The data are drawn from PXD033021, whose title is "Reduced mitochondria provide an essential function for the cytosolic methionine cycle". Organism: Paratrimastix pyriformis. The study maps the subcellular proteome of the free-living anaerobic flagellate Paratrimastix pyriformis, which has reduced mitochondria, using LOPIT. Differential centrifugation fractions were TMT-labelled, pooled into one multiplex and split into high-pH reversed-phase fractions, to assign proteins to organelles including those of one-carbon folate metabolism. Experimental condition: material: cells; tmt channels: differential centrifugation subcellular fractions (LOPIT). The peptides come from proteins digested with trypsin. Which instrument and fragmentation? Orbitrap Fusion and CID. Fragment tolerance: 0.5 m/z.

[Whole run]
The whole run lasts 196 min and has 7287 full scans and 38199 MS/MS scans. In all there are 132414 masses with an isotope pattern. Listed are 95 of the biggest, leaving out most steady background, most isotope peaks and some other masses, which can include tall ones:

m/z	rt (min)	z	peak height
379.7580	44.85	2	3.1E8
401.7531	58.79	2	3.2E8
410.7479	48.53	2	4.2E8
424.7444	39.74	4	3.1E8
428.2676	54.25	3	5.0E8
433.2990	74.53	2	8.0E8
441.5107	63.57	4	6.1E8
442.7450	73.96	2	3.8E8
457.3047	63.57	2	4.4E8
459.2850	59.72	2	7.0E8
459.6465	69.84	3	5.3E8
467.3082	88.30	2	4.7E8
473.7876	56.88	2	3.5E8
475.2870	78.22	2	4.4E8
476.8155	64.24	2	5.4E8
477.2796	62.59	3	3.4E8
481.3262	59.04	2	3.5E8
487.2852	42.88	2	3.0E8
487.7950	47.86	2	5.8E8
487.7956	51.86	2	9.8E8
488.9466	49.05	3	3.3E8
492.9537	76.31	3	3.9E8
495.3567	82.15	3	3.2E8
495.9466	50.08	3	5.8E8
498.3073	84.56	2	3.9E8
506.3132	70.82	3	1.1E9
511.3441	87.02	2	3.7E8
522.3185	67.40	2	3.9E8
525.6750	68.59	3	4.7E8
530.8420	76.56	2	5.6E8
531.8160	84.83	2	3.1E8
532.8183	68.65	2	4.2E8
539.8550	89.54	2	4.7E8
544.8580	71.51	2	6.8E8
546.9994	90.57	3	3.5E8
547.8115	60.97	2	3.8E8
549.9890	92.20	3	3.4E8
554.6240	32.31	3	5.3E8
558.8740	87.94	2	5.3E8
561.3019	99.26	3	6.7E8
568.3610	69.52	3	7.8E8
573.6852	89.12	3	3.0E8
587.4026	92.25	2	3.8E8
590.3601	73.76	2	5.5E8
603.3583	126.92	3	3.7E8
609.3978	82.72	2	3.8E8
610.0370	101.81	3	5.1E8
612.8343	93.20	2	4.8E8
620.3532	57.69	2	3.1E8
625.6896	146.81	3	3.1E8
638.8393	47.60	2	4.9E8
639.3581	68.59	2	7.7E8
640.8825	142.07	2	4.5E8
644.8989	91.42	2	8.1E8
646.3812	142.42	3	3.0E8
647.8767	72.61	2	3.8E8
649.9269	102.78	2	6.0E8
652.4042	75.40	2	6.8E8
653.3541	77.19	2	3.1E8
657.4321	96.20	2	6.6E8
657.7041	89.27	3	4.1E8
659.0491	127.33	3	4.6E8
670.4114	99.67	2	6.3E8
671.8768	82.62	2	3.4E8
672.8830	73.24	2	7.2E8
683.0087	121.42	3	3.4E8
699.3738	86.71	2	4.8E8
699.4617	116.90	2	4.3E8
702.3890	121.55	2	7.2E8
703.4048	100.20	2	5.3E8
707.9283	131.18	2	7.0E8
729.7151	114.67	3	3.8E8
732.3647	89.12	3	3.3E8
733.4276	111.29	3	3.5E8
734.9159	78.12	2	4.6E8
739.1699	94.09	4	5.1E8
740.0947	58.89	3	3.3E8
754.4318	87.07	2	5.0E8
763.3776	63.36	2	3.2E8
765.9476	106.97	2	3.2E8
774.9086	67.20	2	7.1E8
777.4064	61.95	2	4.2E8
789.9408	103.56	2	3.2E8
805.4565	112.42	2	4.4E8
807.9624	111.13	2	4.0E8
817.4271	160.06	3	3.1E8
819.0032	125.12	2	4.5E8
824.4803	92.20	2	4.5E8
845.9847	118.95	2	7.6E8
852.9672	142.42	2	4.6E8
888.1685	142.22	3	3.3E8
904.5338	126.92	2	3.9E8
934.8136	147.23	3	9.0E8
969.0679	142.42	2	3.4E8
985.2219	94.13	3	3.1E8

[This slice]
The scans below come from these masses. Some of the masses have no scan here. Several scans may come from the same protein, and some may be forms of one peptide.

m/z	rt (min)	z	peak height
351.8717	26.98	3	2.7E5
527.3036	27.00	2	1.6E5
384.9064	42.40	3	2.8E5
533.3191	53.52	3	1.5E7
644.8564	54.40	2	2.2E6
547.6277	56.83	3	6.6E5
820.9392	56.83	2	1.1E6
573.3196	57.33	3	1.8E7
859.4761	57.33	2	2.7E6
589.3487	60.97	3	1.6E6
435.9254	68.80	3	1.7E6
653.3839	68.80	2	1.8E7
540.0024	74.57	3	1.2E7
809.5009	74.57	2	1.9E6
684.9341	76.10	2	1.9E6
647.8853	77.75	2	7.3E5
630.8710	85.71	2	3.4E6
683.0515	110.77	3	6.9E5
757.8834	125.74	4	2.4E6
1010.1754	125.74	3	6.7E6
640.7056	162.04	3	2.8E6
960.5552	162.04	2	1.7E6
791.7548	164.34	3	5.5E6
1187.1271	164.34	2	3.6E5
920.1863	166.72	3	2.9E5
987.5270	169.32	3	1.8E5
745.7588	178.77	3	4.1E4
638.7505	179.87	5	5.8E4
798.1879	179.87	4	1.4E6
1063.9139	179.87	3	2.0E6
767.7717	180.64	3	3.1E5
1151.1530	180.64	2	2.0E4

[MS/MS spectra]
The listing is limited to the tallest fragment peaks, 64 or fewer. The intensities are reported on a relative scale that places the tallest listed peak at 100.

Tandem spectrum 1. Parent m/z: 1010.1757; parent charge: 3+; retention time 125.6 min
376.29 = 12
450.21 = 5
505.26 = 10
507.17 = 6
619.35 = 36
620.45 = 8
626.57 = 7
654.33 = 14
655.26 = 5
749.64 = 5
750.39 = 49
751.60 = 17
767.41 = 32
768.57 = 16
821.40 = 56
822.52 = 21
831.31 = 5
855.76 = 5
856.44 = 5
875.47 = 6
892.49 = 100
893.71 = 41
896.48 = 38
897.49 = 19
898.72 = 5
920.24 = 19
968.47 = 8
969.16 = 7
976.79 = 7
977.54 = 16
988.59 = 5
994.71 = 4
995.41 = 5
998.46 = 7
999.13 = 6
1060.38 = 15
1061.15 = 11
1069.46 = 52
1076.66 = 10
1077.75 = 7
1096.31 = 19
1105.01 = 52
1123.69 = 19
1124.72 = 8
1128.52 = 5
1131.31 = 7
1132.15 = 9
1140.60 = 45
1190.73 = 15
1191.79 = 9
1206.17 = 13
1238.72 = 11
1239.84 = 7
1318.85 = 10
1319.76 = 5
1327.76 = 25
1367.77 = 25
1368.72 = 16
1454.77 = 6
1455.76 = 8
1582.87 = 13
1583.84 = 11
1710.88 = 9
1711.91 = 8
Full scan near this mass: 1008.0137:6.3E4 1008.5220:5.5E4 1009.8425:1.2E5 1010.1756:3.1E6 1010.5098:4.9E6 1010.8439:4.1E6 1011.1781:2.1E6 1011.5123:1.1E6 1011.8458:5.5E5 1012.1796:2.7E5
Putative IDs:
1. [+229.1629]-GYGFIELNDESQQQNAIAAMNEK[+229.1629] | very high, 99%
Peak identities:
y1	376.29
b2	450.21
y2	505.26
b3	507.17
y3	619.35
y3 M+1	620.45
b4	654.33
b4 M+1	655.26
y4	750.39
b5	767.41
b5 M+1	768.57
y5	821.40
y5 M+1	822.52
y13++	831.31
y6-NH3	875.47
y6	892.49
b6	896.48
b6 M+1	897.49
b14++	920.24
y7-NH3	988.59
b17++	1069.46
y8	1076.66
y8 M+1	1077.75
b18++	1105.01
b8	1123.69
b8 M+1	1124.72
y9	1190.73
y9 M+1	1191.79
b9	1238.72
b9 M+1	1239.84
y10	1318.85
y10 M+1	1319.76
b10	1367.77
b10 M+1	1368.72
b11	1454.77
b12	1582.87
b12 M+1	1583.84
b13	1710.88
b13 M+1	1711.91

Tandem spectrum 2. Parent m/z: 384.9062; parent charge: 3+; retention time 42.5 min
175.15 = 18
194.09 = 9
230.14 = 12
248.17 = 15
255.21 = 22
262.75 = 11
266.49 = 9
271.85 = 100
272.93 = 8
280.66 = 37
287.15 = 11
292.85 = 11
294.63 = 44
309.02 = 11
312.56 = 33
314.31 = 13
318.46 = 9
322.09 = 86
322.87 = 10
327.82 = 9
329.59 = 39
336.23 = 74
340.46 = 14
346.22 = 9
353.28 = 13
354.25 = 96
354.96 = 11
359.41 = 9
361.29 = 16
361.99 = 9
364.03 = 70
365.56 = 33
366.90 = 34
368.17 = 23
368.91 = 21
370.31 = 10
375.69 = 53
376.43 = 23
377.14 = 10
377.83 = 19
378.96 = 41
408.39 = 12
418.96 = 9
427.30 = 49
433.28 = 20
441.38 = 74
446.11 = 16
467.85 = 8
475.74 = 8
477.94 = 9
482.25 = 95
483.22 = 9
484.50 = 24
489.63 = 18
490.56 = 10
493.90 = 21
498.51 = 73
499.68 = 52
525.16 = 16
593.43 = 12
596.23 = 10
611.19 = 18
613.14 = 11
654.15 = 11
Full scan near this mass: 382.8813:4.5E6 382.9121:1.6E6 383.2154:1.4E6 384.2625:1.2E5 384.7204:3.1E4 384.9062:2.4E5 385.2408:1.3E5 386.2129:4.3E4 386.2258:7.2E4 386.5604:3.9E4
Putative IDs:
1. [+229.1629]-VGREPIPR | high, 95%
Peak identities:
y1	175.15
b3++ or y2	271.85
b4++	336.23
b2-H2O or y3-NH3	368.17
parent-H2O+++	378.96
b6++	441.38
y4	482.25
y4 M+1	483.22
y5	611.19

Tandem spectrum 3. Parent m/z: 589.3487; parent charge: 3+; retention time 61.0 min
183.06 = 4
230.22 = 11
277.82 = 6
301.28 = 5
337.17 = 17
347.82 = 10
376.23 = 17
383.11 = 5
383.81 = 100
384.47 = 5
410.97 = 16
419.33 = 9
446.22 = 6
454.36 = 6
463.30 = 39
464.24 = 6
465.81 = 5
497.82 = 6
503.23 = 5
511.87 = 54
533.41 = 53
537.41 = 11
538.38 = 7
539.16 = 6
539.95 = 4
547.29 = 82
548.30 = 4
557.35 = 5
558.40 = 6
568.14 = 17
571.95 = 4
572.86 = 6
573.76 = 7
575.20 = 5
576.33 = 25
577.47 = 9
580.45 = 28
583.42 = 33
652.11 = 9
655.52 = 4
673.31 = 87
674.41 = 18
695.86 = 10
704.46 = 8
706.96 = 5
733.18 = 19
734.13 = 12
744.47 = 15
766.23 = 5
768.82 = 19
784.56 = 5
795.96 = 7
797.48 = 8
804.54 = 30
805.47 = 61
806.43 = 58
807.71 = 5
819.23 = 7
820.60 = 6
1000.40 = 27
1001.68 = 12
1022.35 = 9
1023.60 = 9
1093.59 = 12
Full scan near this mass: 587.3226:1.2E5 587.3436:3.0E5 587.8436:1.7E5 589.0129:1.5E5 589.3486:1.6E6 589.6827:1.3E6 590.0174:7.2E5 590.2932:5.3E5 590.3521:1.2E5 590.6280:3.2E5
Putative IDs:
1. [+229.1629]-APRPDAANAPLSK[+229.1629] | very high, 99%
Peak identities:
b3++	277.82
b1	301.28
y4++	337.17
y1	376.23
b5++	383.81
b6++	419.33
y2	463.30
y2 M+1	464.24
b8++	511.87
b9++	547.29
y3	576.33
y3 M+1	577.47
parent-H2O+++	583.42
y4	673.31
y4 M+1	674.41
b12++	695.86
y12++	733.18
y5	744.47
b9	1093.59

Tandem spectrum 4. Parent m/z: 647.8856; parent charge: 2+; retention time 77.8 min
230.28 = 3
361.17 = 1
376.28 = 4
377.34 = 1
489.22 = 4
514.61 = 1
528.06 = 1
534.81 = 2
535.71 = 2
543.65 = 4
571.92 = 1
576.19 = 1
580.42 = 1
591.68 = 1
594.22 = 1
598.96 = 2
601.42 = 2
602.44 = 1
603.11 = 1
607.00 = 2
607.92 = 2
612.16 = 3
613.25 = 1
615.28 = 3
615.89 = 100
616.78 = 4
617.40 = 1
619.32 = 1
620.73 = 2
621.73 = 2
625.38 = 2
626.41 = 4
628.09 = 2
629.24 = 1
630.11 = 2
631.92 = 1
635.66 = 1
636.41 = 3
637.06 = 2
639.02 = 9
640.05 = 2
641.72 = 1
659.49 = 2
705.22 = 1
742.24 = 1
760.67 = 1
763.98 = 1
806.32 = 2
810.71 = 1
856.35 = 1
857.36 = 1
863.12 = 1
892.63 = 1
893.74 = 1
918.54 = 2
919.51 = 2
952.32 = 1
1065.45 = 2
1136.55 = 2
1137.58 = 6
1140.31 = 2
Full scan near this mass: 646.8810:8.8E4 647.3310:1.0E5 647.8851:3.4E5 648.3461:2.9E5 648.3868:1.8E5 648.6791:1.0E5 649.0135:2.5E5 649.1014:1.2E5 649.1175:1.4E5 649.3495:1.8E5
Putative IDs:
1. [+229.1629]-M[+15.9949]QMGILK[+229.1629] | high, 85%
2. [+229.1629]-MQM[+15.9949]GILK[+229.1629] | very low, 5%
Peak identities under the best match:
y1	376.28
y1 M+1	377.34
y2	489.22
b3	636.41
parent-H2O++	639.02
b5	806.32
y6	918.54

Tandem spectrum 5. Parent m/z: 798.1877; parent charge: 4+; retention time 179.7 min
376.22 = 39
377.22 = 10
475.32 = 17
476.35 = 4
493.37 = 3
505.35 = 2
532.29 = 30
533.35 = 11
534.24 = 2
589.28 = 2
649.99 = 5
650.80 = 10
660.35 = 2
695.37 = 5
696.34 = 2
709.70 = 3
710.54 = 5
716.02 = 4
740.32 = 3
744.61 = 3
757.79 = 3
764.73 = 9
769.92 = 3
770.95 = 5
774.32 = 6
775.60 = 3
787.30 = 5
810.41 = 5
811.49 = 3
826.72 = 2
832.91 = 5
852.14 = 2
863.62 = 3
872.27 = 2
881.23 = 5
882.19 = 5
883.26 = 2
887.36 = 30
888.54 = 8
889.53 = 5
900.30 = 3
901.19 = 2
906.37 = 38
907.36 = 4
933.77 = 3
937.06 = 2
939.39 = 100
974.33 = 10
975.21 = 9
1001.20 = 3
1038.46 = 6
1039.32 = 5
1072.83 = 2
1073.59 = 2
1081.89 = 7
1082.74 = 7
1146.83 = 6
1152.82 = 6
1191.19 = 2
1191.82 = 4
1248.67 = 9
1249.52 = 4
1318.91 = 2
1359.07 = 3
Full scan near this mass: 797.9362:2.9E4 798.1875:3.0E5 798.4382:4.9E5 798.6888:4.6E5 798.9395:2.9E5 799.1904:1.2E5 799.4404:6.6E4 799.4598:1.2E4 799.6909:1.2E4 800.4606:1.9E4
Putative IDs:
1. [+229.1629]-LFVANLPFSVTSEQLAQSFADYGVK[+229.1629] | high, 90%
Peak identities:
y1	376.22
y1 M+1	377.22
y2	475.32
y2 M+1	476.35
y3	532.29
y3 M+1	533.35
b3	589.28
b4	660.35
y4	695.37
y4 M+1	696.34
b5	774.32
y5	810.41
y5 M+1	811.49
b6	887.36
b6 M+1	888.54
y15++	937.06
b16++	974.33

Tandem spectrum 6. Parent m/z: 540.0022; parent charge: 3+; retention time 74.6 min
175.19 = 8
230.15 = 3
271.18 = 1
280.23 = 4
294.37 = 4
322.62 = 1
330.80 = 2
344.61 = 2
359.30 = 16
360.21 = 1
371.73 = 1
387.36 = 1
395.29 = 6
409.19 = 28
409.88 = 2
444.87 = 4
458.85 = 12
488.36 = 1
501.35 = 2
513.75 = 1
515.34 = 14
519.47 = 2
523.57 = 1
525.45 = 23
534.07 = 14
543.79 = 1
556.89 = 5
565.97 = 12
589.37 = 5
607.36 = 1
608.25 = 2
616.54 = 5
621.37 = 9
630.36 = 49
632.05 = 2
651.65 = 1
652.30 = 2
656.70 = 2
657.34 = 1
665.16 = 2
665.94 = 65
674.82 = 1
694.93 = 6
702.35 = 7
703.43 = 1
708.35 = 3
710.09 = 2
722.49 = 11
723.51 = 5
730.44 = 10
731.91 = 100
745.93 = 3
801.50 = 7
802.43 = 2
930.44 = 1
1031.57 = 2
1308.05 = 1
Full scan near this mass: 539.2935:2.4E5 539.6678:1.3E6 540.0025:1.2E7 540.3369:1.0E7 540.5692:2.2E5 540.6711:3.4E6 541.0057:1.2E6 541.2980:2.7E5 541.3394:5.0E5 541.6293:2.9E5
Putative IDs:
1. [+229.1629]-K[+229.1629]TEVLTEAIR | very high, 99%
Peak identities:
y1	175.19
b1++	294.37
y3	359.30
y3 M+1	360.21
b3++	409.19
b4++	458.85
y4	488.36
b5++	515.34
parent-H2O+++	534.07
b6-H2O++	556.89
b6++	565.97
y5	589.37
b7-H2O++	621.37
b7++	630.36
b8++	665.94
y6	702.35
y6 M+1	703.43
b9++	722.49
y7	801.50
y7 M+1	802.43
y9	1031.57

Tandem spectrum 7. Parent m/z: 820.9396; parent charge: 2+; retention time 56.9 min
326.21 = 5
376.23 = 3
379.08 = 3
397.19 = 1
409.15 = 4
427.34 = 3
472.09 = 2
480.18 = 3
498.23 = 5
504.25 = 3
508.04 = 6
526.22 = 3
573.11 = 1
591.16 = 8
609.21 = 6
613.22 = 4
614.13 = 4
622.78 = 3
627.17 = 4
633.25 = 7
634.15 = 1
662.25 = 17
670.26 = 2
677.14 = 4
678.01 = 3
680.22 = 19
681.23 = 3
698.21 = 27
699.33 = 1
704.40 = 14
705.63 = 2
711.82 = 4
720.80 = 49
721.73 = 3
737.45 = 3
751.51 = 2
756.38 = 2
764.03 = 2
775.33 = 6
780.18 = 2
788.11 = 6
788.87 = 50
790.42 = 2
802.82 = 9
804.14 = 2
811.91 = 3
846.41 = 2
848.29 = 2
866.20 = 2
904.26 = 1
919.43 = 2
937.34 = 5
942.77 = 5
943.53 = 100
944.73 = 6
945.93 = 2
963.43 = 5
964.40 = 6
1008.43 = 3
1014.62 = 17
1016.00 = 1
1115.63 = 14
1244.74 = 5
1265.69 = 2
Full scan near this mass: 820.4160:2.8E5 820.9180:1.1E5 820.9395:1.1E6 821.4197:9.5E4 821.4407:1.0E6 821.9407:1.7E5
Putative IDs:
1. EAPVETAPAAAEQK[+229.1629] | very high, 99%
Peak identities:
y1	376.23
b4-H2O	379.08
a5	498.23
y2	504.25
b5	526.22
b6-H2O	609.21
y10++	622.78
b6	627.17
y3	633.25
y3 M+1	634.15
a7	670.26
b7-H2O	680.22
b7-H2O M+1	681.23
b7	698.21
b7 M+1	699.33
y4	704.40
y12++	720.80
y5	775.33
parent-H2O++	811.91
y6	846.41
b10-H2O	919.43
b10	937.34
y7	943.53
b11	1008.43
y8	1014.62
y9	1115.63
y10	1244.74
b13	1265.69

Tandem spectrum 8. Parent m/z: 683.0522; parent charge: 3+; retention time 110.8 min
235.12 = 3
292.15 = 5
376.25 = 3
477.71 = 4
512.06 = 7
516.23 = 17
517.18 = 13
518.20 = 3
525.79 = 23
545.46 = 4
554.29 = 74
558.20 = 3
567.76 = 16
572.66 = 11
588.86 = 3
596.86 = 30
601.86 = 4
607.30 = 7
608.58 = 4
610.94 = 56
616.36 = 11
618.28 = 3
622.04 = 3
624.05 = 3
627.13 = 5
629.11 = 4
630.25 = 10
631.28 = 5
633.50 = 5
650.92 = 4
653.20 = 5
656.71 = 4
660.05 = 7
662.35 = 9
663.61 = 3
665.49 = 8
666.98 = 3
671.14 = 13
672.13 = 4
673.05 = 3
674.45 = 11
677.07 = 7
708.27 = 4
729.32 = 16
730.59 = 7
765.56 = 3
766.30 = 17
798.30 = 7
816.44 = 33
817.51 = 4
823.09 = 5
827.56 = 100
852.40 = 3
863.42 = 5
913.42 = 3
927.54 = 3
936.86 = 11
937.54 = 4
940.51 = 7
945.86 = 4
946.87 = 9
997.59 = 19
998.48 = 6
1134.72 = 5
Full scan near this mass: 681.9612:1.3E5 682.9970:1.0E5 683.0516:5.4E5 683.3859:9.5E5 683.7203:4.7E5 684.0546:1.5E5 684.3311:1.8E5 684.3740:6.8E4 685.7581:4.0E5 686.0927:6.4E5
Putative IDs:
1. [+229.1629]-GTEIVSPHGIPVDLLDR | very high, 99%
Peak identities:
y4	516.23
b8++	525.79
b9++	554.29
y10++	567.76
b10++	610.94
y11++	616.36
b4	630.25
b5	729.32
b13++ or y14++	766.30
b6	816.44
b6 M+1	817.51
b14++	823.09
y7	827.56
b7	913.42
b16++	936.86
y8	940.51
y9	997.59
y9 M+1	998.48

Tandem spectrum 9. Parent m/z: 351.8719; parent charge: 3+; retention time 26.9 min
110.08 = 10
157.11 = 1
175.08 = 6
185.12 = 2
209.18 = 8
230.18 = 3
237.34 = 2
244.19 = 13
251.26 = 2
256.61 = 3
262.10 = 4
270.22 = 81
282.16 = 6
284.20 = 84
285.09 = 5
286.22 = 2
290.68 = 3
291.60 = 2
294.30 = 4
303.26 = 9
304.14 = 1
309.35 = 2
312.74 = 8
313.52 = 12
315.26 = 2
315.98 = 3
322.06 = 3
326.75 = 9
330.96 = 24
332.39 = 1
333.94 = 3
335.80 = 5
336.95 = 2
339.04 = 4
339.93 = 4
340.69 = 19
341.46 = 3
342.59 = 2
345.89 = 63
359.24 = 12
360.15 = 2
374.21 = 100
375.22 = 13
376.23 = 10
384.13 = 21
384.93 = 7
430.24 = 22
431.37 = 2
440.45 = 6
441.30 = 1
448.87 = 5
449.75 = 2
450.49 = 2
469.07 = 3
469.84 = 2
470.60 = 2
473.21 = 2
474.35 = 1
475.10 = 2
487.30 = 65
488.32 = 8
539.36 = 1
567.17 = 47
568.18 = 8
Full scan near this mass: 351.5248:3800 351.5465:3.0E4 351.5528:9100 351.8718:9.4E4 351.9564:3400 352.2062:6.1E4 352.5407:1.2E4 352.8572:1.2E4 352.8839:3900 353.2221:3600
Putative IDs:
1. [+229.1629]-EAHIAQR | very high, 99%
Peak identities:
imm. H	110.08
y1	175.08
y5+++	209.18
y4++	244.19
b3++	284.20
y2	303.26
y5++	312.74
b4++	340.69
parent-H2O+++	345.89
b1	359.24
b1 M+1	360.15
y3	374.21
y3 M+1	375.22
b2	430.24
b2 M+1	431.37
y4	487.30
y4 M+1	488.32
b3	567.17
b3 M+1	568.18

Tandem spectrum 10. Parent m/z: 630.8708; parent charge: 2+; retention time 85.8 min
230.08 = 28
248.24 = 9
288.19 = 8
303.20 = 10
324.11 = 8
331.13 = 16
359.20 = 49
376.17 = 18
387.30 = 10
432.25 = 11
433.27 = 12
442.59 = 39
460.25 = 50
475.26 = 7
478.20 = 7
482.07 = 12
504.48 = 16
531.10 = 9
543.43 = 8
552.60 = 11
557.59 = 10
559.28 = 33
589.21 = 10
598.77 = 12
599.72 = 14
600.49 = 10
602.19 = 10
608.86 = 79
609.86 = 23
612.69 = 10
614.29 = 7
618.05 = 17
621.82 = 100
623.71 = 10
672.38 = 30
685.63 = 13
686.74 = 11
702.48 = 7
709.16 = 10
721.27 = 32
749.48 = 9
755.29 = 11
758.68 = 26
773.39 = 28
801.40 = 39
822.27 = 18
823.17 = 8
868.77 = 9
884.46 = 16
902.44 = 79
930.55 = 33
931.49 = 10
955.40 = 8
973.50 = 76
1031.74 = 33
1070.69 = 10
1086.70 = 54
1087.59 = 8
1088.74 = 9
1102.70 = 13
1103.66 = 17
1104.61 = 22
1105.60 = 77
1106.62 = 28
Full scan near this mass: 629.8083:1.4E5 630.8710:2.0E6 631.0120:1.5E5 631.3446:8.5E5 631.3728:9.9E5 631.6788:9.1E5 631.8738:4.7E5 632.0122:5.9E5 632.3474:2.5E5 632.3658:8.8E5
Relative to scan 6, the neutral mass is about 357.26 Da lighter. The peaks in common include that scan's y3, y5, y6 and y7.
Putative IDs:
1. [+229.1629]-TEVLTEAIR | very high, 99%
Peak identities:
y2	288.19
a1	303.20
b1	331.13
y3	359.20
a2	432.25
b2	460.25
b3	559.28
y5	589.21
parent-H2O++	621.82
b4	672.38
y6	702.48
b5	773.39
y7	801.40
b6-H2O	884.46
b6	902.44
y8	930.55
y8 M+1	931.49
b7-H2O	955.40
b7	973.50
b8	1086.70
b8 M+1	1087.59

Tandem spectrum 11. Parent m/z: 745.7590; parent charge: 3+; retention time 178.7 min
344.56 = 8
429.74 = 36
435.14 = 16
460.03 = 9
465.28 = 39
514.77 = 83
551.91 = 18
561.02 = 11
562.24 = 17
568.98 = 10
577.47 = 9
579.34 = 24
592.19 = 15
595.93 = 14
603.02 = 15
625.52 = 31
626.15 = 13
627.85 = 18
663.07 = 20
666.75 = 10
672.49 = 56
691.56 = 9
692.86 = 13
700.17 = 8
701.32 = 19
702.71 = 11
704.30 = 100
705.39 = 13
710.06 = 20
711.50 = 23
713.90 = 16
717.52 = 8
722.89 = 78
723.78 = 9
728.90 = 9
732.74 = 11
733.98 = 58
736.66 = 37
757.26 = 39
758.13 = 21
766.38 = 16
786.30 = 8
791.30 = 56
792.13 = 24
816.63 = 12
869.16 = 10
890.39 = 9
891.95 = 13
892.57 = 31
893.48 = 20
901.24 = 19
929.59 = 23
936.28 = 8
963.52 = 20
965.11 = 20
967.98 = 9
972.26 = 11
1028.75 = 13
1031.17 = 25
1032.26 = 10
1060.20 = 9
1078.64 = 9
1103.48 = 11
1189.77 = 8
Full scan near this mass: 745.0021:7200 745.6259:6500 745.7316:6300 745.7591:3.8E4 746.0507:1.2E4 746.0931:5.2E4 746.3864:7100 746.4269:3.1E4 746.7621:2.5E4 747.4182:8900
Putative IDs:
1. [+229.1629]-IALAIFAVEDATSPATFLR | very high, 99%
Peak identities:
b6++	429.74
y3	435.14
b7++	465.28
b9++	579.34
b10-H2O++	627.85
b11++	672.49
y6	704.30
y6 M+1	705.39
b5	711.50
b12-H2O++	713.90
b12++	722.89
b13++	766.38
y7	791.30
y7 M+1	792.13
b16-H2O++	891.95
y8	892.57
y8 M+1	893.48
b16++	901.24
b7	929.59
y9	963.52
b8	1028.75
b18++	1031.17
y10	1078.64
y11-H2O	1189.77

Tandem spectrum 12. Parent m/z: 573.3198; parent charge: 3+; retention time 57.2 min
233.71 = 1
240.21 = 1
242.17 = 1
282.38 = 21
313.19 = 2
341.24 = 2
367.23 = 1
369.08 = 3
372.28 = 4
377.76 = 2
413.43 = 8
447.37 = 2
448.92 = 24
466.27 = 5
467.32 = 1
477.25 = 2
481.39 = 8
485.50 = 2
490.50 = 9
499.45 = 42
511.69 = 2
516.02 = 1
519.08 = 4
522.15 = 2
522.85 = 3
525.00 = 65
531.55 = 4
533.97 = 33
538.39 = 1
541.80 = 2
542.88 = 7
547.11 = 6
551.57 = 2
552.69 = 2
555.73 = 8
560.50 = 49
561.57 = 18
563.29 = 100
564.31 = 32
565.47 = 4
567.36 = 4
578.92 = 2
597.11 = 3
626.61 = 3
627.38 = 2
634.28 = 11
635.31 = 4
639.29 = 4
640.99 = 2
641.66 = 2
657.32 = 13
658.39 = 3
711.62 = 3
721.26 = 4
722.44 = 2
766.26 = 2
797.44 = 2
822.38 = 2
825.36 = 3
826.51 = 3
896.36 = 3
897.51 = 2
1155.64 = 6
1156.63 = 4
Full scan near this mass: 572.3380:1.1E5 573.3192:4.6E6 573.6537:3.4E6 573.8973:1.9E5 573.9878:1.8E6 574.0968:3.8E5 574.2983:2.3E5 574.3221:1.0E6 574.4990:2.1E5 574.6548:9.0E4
Putative IDs:
1. [+229.1629]-AAPSTPAATSAPPPPR | very high, 99%
Peak identities:
y5++	282.38
y3	369.08
b2	372.28
b8++	448.92
y4	466.27
y4 M+1	467.32
b9-H2O++	490.50
b9++	499.45
y11++	531.55
b10-H2O++	533.97
b10++	542.88
y5	563.29
y5 M+1	564.31
y6	634.28
y6 M+1	635.31
b5-H2O	639.29
b5	657.32
b5 M+1	658.39
y7	721.26
y7 M+1	722.44
a7	797.44
y8	822.38
b7	825.36
b8	896.36
b8 M+1	897.51
b11	1155.64
b11 M+1	1156.63

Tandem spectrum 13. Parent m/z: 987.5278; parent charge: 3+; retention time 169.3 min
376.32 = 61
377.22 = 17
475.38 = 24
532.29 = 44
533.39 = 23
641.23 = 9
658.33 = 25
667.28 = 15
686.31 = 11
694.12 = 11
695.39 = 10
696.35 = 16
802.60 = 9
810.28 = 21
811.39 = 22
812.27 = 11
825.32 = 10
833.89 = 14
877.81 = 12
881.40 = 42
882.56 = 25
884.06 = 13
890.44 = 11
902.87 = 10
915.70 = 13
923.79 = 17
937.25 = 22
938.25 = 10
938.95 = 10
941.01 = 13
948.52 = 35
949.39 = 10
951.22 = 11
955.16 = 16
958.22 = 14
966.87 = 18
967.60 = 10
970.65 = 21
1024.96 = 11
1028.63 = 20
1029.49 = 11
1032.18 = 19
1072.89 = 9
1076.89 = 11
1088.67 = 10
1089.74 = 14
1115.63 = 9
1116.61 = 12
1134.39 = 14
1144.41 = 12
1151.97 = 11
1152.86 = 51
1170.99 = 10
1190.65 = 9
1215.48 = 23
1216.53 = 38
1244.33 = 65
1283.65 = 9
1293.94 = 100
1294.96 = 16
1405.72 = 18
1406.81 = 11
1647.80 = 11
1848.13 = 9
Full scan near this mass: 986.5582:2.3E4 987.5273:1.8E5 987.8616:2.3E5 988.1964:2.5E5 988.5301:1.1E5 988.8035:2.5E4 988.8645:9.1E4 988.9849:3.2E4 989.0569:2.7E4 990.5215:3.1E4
Against scan 5, this peptide measures about 229.16 Da lighter. The peaks in common include scan 5's y1, y2, y3, y4, y5 and y15++. Shifted by that mass: scan 5's b6 to 658.33.
Putative IDs:
1. LFVANLPFSVTSEQLAQSFADYGVK[+229.1629] | very high, 99%
Peak identities:
y1	376.32
y1 M+1	377.22
y2	475.38
y3	532.29
b6	658.33
y4	695.39
y5	810.28
y6	881.40
y6 M+1	882.56
b17++	923.79
y15++	937.25
b18-H2O++	958.22
b18++	966.87
y7	1028.63
y7 M+1	1029.49
b10	1088.67
y8	1115.63
y19++	1151.97
b22++	1215.48
b13	1405.72
b13 M+1	1406.81

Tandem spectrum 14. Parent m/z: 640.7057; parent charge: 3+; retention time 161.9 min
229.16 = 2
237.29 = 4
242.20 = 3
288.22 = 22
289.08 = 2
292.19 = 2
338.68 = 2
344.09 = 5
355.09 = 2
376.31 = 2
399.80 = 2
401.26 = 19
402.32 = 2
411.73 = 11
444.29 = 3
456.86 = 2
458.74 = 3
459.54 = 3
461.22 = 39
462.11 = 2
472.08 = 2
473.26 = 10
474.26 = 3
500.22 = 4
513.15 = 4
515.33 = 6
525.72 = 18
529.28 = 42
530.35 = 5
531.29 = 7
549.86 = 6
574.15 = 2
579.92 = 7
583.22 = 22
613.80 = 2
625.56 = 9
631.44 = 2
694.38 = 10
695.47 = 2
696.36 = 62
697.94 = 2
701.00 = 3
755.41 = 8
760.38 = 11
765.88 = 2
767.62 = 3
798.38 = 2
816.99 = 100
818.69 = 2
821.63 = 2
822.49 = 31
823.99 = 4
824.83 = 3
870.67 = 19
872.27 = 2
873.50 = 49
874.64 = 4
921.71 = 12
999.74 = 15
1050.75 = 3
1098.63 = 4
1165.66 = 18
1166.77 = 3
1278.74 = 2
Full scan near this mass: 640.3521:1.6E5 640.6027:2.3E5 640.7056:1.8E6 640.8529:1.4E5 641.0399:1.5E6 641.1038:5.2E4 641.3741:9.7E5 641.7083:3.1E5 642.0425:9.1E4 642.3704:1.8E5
Putative IDs:
1. [+229.1629]-TLSYQVEDILQILR | very high, 99%
Peak identities:
y2	288.22
y3	401.26
y3 M+1	402.32
b5++	411.73
b2	444.29
b6++	461.22
y8++	500.22
b7++	525.72
y4	529.28
y4 M+1	530.35
b3	531.29
y9++	549.86
b8++	583.22
y10++	613.80
y5-NH3	625.56
b4	694.38
b10++	696.36
y6	755.41
b11++	760.38
b12++	816.99
b5	822.49
y7	870.67
b13++	873.50
b6	921.71
y8	999.74
b7	1050.75
y9	1098.63
b8	1165.66
b8 M+1	1166.77
b9	1278.74

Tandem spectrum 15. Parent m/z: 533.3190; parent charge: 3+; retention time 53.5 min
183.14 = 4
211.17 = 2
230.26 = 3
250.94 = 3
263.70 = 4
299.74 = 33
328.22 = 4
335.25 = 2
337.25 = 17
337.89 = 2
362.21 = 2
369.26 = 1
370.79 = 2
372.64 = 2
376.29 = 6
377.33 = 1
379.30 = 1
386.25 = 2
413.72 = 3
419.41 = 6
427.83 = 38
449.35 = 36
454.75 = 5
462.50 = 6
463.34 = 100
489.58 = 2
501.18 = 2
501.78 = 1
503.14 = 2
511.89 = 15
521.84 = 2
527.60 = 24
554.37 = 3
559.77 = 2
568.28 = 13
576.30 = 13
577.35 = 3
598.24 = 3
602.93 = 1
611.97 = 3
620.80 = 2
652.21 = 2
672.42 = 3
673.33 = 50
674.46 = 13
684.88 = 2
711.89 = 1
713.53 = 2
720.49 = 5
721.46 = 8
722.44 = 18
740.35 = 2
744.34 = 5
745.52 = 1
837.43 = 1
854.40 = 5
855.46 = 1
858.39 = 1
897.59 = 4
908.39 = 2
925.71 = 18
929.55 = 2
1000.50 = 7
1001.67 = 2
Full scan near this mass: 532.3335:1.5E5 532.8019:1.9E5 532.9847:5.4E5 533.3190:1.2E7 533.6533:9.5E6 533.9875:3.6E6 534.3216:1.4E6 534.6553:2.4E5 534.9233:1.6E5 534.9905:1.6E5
Compared with scan 3, this peptide measures about 168.09 Da lighter. The peaks in common include scan 3's y1, y3, y4, y4++ and y5. Shifted by that mass, divided by the ion's charge: scan 3's b5++ to 299.74 (b3++ here), b6++ to 335.25 (b4++ here), b8++ to 427.83 (b6++ here), b9 to 925.71 (b7 here), b12++ to 611.97 (b10++ here).
Putative IDs:
1. [+229.1629]-RPDAANAPLSK[+229.1629] | very high, 99%
Peak identities:
b3++	299.74
b4++	335.25
y4++	337.25
b5++	370.79
y5++	372.64
y1	376.29
y1 M+1	377.33
b6++	427.83
y2 or b7++	463.34
b8++	511.89
parent-H2O+++	527.60
b9++	568.28
y3	576.30
y3 M+1	577.35
b3	598.24
b10++	611.97
y4	673.33
y4 M+1	674.46
b5-H2O	722.44
y5	744.34
y5 M+1	745.52
b6	854.40
b6 M+1	855.46
b7	925.71
y8	1000.50
y8 M+1	1001.67

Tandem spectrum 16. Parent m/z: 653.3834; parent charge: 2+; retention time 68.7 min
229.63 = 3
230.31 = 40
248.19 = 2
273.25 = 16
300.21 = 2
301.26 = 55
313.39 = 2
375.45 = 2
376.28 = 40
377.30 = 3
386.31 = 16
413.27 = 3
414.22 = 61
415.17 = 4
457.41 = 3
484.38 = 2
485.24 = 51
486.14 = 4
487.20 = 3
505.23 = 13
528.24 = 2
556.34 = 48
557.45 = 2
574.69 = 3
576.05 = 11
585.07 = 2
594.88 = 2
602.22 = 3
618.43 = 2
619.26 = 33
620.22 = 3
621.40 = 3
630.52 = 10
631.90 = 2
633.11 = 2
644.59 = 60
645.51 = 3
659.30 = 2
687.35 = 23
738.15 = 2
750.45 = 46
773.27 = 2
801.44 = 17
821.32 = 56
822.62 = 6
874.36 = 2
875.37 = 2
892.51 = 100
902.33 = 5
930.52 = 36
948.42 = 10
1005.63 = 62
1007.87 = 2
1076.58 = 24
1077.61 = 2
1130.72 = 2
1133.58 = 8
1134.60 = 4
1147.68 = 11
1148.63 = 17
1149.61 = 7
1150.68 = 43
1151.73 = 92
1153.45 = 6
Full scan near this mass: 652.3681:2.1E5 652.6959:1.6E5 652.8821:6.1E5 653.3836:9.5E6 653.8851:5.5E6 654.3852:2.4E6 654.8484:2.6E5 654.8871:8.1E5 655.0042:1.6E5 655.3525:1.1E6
Against scan 1, this peptide measures about 1722.75 Da lighter. The peaks in common include scan 1's y1, y2, y3, y4, y5 and y6.
Putative IDs:
1. [+229.1629]-AIAAMNEK[+229.1629] | very high, 99%
Peak identities:
a1	273.25
b1	301.26
y1	376.28
y1 M+1	377.30
a2	386.31
b2	414.22
b2 M+1	415.17
a3	457.41
b3	485.24
b3 M+1	486.14
y2	505.23
b4	556.34
b4 M+1	557.45
y3-NH3	602.22
y3	619.26
y3 M+1	620.22
parent-H2O++	644.59
a5	659.30
b5	687.35
y4	750.45
b6	801.44
y5	821.32
y6-NH3	875.37
y6	892.51
b7	930.52
y7	1005.63

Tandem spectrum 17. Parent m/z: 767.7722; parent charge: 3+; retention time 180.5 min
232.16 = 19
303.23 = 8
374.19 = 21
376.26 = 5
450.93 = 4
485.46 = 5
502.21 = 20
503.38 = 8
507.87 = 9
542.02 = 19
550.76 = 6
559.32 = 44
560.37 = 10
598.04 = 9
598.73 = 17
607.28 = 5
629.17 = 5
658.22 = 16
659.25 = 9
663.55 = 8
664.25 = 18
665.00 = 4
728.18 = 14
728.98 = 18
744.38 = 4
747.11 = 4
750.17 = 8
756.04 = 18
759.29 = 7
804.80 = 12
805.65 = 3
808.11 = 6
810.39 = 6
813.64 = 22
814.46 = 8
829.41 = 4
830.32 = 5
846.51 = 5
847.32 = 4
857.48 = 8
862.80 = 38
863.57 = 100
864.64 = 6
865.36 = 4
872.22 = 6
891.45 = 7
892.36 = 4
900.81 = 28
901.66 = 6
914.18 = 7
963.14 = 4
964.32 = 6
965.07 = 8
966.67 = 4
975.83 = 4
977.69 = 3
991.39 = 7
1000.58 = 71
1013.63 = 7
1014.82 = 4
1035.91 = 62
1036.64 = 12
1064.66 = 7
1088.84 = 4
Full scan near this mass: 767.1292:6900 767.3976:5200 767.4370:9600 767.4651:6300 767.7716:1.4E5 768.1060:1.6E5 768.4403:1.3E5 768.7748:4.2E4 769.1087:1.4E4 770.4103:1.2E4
Putative IDs:
1. [+229.1629]-TGAGLSIALSLLESTVGQAAGR | very high, 99%
Peak identities:
y2	232.16
y3	303.23
y4	374.19
y5	502.21
y5 M+1	503.38
y6	559.32
y6 M+1	560.37
b12++	664.25
b15-H2O++	813.64
y9	846.51
b16++	872.22
b17++	900.81
b9	1013.63
b9 M+1	1014.82
b20++	1035.91

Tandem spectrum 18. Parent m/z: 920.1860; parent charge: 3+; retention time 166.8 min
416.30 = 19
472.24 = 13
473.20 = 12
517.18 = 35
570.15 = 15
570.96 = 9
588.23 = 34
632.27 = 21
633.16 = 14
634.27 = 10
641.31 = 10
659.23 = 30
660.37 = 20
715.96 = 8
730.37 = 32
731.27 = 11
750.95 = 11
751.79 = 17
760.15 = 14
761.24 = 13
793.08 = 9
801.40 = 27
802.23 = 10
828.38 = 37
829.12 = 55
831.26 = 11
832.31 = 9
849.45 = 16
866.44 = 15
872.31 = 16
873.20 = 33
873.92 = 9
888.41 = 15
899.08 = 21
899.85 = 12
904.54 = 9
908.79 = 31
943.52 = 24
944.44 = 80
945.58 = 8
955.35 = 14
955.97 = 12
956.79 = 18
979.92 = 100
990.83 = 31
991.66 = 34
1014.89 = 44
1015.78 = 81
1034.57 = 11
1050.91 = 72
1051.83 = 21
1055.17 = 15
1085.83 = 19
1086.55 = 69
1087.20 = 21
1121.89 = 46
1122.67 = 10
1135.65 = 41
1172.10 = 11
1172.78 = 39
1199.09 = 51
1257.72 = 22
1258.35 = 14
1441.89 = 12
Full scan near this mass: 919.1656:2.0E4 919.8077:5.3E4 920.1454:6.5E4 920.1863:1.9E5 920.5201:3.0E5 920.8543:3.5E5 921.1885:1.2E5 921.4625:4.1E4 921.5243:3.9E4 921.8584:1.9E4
Putative IDs:
1. [+229.1629]-NLLGPAAPAPAEVATAAAAAAAAATAVAR | very high, 99%
Peak identities:
y4	416.30
y11++	472.24
y5	517.18
y6	588.23
y7-H2O	641.31
y7	659.23
y8	730.37
y8 M+1	731.27
b14++	751.79
b15-H2O++	793.08
y9	801.40
y9 M+1	802.23
b16-H2O++	828.38
b7-NH3	849.45
b7	866.44
y10	872.31
b17++	873.20
b18++	908.79
y11	943.52
b19++	944.44
b20++	979.92
b21++	1014.89
b9	1034.57
b22++	1050.91
b23++	1086.55
b24++	1121.89
b25++	1172.10
y15	1257.72

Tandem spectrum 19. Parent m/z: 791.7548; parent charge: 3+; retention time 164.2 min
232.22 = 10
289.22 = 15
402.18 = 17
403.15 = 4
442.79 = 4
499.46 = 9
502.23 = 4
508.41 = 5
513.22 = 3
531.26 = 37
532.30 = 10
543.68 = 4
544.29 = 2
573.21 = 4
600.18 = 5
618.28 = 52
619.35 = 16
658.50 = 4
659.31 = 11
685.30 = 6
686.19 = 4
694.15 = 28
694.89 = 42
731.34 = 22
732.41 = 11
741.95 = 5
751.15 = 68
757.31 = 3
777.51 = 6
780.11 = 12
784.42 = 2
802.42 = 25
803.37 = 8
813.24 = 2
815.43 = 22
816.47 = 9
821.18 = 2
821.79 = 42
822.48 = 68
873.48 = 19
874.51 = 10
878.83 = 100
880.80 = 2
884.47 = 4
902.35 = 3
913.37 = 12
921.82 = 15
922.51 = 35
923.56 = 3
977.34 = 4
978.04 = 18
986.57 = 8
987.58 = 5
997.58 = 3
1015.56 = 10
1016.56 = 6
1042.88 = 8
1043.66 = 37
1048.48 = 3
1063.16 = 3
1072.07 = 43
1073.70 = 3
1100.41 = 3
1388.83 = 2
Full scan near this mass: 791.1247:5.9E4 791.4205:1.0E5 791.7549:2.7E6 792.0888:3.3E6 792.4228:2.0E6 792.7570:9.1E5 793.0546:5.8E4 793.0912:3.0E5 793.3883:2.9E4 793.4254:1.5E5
Putative IDs:
1. [+229.1629]-AQTEGVSIADDALAALSELGGR | very high, 99%
Peak identities:
y2	232.22
y3	289.22
y4	402.18
y4 M+1	403.15
a3	502.23
y5	531.26
y5 M+1	532.30
y6	618.28
y6 M+1	619.35
b4	659.31
b12-H2O++	685.30
b12++	694.15
y7	731.34
y7 M+1	732.41
b13-H2O++	741.95
b13++	751.15
b14-H2O++	777.51
y16++	780.11
y8-H2O	784.42
y8	802.42
y8 M+1	803.37
b6	815.43
b6 M+1	816.47
b15++	821.79
y9	873.48
y9 M+1	874.51
b16++	878.83
b7-H2O	884.47
b7	902.35
b17++	921.82
y19++	922.51
y10	986.57
b8-H2O	997.58
b8	1015.56
b8 M+1	1016.56
b19++	1042.88

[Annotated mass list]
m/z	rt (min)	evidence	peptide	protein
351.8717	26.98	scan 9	[+229.1629]-EAHIAQR	Glycine-rich RNA binding protein (A0ABQ8U990)
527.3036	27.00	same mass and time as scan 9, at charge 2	[+229.1629]-EAHIAQR	Glycine-rich RNA binding protein (A0ABQ8U990)
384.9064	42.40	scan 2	[+229.1629]-VGREPIPR	Glycine-rich RNA binding protein (A0ABQ8U990)
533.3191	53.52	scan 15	[+229.1629]-RPDAANAPLSK[+229.1629]	Glycine-rich RNA binding protein (A0ABQ8U990)
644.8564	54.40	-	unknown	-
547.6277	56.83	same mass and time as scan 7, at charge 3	EAPVETAPAAAEQK[+229.1629]	Glycine-rich RNA binding protein (A0ABQ8U990)
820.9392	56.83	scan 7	EAPVETAPAAAEQK[+229.1629]	Glycine-rich RNA binding protein (A0ABQ8U990)
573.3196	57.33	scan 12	[+229.1629]-AAPSTPAATSAPPPPR	Transmembrane protein (A0ABQ8UMN6)
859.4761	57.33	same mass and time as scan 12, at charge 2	[+229.1629]-AAPSTPAATSAPPPPR	Transmembrane protein (A0ABQ8UMN6)
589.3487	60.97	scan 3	[+229.1629]-APRPDAANAPLSK[+229.1629]	Glycine-rich RNA binding protein (A0ABQ8U990)
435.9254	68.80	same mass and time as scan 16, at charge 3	[+229.1629]-AIAAMNEK[+229.1629]	Glycine-rich RNA binding protein (A0ABQ8U990)
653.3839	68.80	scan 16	[+229.1629]-AIAAMNEK[+229.1629]	Glycine-rich RNA binding protein (A0ABQ8U990)
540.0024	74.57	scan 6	[+229.1629]-K[+229.1629]TEVLTEAIR	DNA helicase (A0ABQ8UX00)
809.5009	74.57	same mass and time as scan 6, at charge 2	[+229.1629]-K[+229.1629]TEVLTEAIR	DNA helicase (A0ABQ8UX00)
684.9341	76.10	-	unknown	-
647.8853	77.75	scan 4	[+229.1629]-M[+15.9949]QMGILK[+229.1629] (site uncertain)	Transmembrane protein (A0ABQ8UMN6)
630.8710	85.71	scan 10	[+229.1629]-TEVLTEAIR	DNA helicase (A0ABQ8UX00)
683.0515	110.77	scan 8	[+229.1629]-GTEIVSPHGIPVDLLDR	DNA helicase (A0ABQ8UX00)
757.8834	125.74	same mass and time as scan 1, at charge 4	[+229.1629]-GYGFIELNDESQQQNAIAAMNEK[+229.1629]	Glycine-rich RNA binding protein (A0ABQ8U990)
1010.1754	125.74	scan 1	[+229.1629]-GYGFIELNDESQQQNAIAAMNEK[+229.1629]	Glycine-rich RNA binding protein (A0ABQ8U990)
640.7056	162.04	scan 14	[+229.1629]-TLSYQVEDILQILR	DNA helicase (A0ABQ8UX00)
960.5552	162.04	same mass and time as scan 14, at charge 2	[+229.1629]-TLSYQVEDILQILR	DNA helicase (A0ABQ8UX00)
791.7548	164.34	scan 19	[+229.1629]-AQTEGVSIADDALAALSELGGR	DNA helicase (A0ABQ8UX00)
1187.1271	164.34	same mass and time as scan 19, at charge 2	[+229.1629]-AQTEGVSIADDALAALSELGGR	DNA helicase (A0ABQ8UX00)
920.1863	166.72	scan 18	[+229.1629]-NLLGPAAPAPAEVATAAAAAAAAATAVAR	Uncharacterized protein (A0ABQ8UDE7)
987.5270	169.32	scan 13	LFVANLPFSVTSEQLAQSFADYGVK[+229.1629]	Glycine-rich RNA binding protein (A0ABQ8U990)
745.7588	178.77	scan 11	[+229.1629]-IALAIFAVEDATSPATFLR	Uncharacterized protein (A0ABQ8UDE7)
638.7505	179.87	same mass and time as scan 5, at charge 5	[+229.1629]-LFVANLPFSVTSEQLAQSFADYGVK[+229.1629]	Glycine-rich RNA binding protein (A0ABQ8U990)
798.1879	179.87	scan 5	[+229.1629]-LFVANLPFSVTSEQLAQSFADYGVK[+229.1629]	Glycine-rich RNA binding protein (A0ABQ8U990)
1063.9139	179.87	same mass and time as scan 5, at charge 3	[+229.1629]-LFVANLPFSVTSEQLAQSFADYGVK[+229.1629]	Glycine-rich RNA binding protein (A0ABQ8U990)
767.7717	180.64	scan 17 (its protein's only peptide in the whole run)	[+229.1629]-TGAGLSIALSLLESTVGQAAGR	Protein transport protein SEC23 (A0ABQ8UL90) (rests on one peptide)
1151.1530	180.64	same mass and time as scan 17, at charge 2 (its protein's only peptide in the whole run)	[+229.1629]-TGAGLSIALSLLESTVGQAAGR	Protein transport protein SEC23 (A0ABQ8UL90) (rests on one peptide)

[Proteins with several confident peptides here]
- Scans 1, 2, 3, 5, 7, 9, 13, 15 and 16: 8 peptides of Glycine-rich RNA binding protein (PAPYR_9071, A0ABQ8U990). These scans cover residues 437-449, 452-483, 491-513 and 524-545 of its 547 residues.
- Scans 4 and 12: 2 peptides of Transmembrane protein (PAPYR_3475, A0ABQ8UMN6). These scans cover residues 74-89 and 238-244 of its 328 residues.
- Scans 6, 8, 10, 14 and 19: 5 peptides of DNA helicase (PAPYR_892, A0ABQ8UX00). These scans cover residues 1364-1373, 1638-1654, 1660-1673 and 1676-1697 of its 1728 residues.
- Scans 11 and 18: 2 peptides of Uncharacterized protein (PAPYR_9712, A0ABQ8UDE7). These scans cover residues 347-375 and 513-531 of its 1283 residues.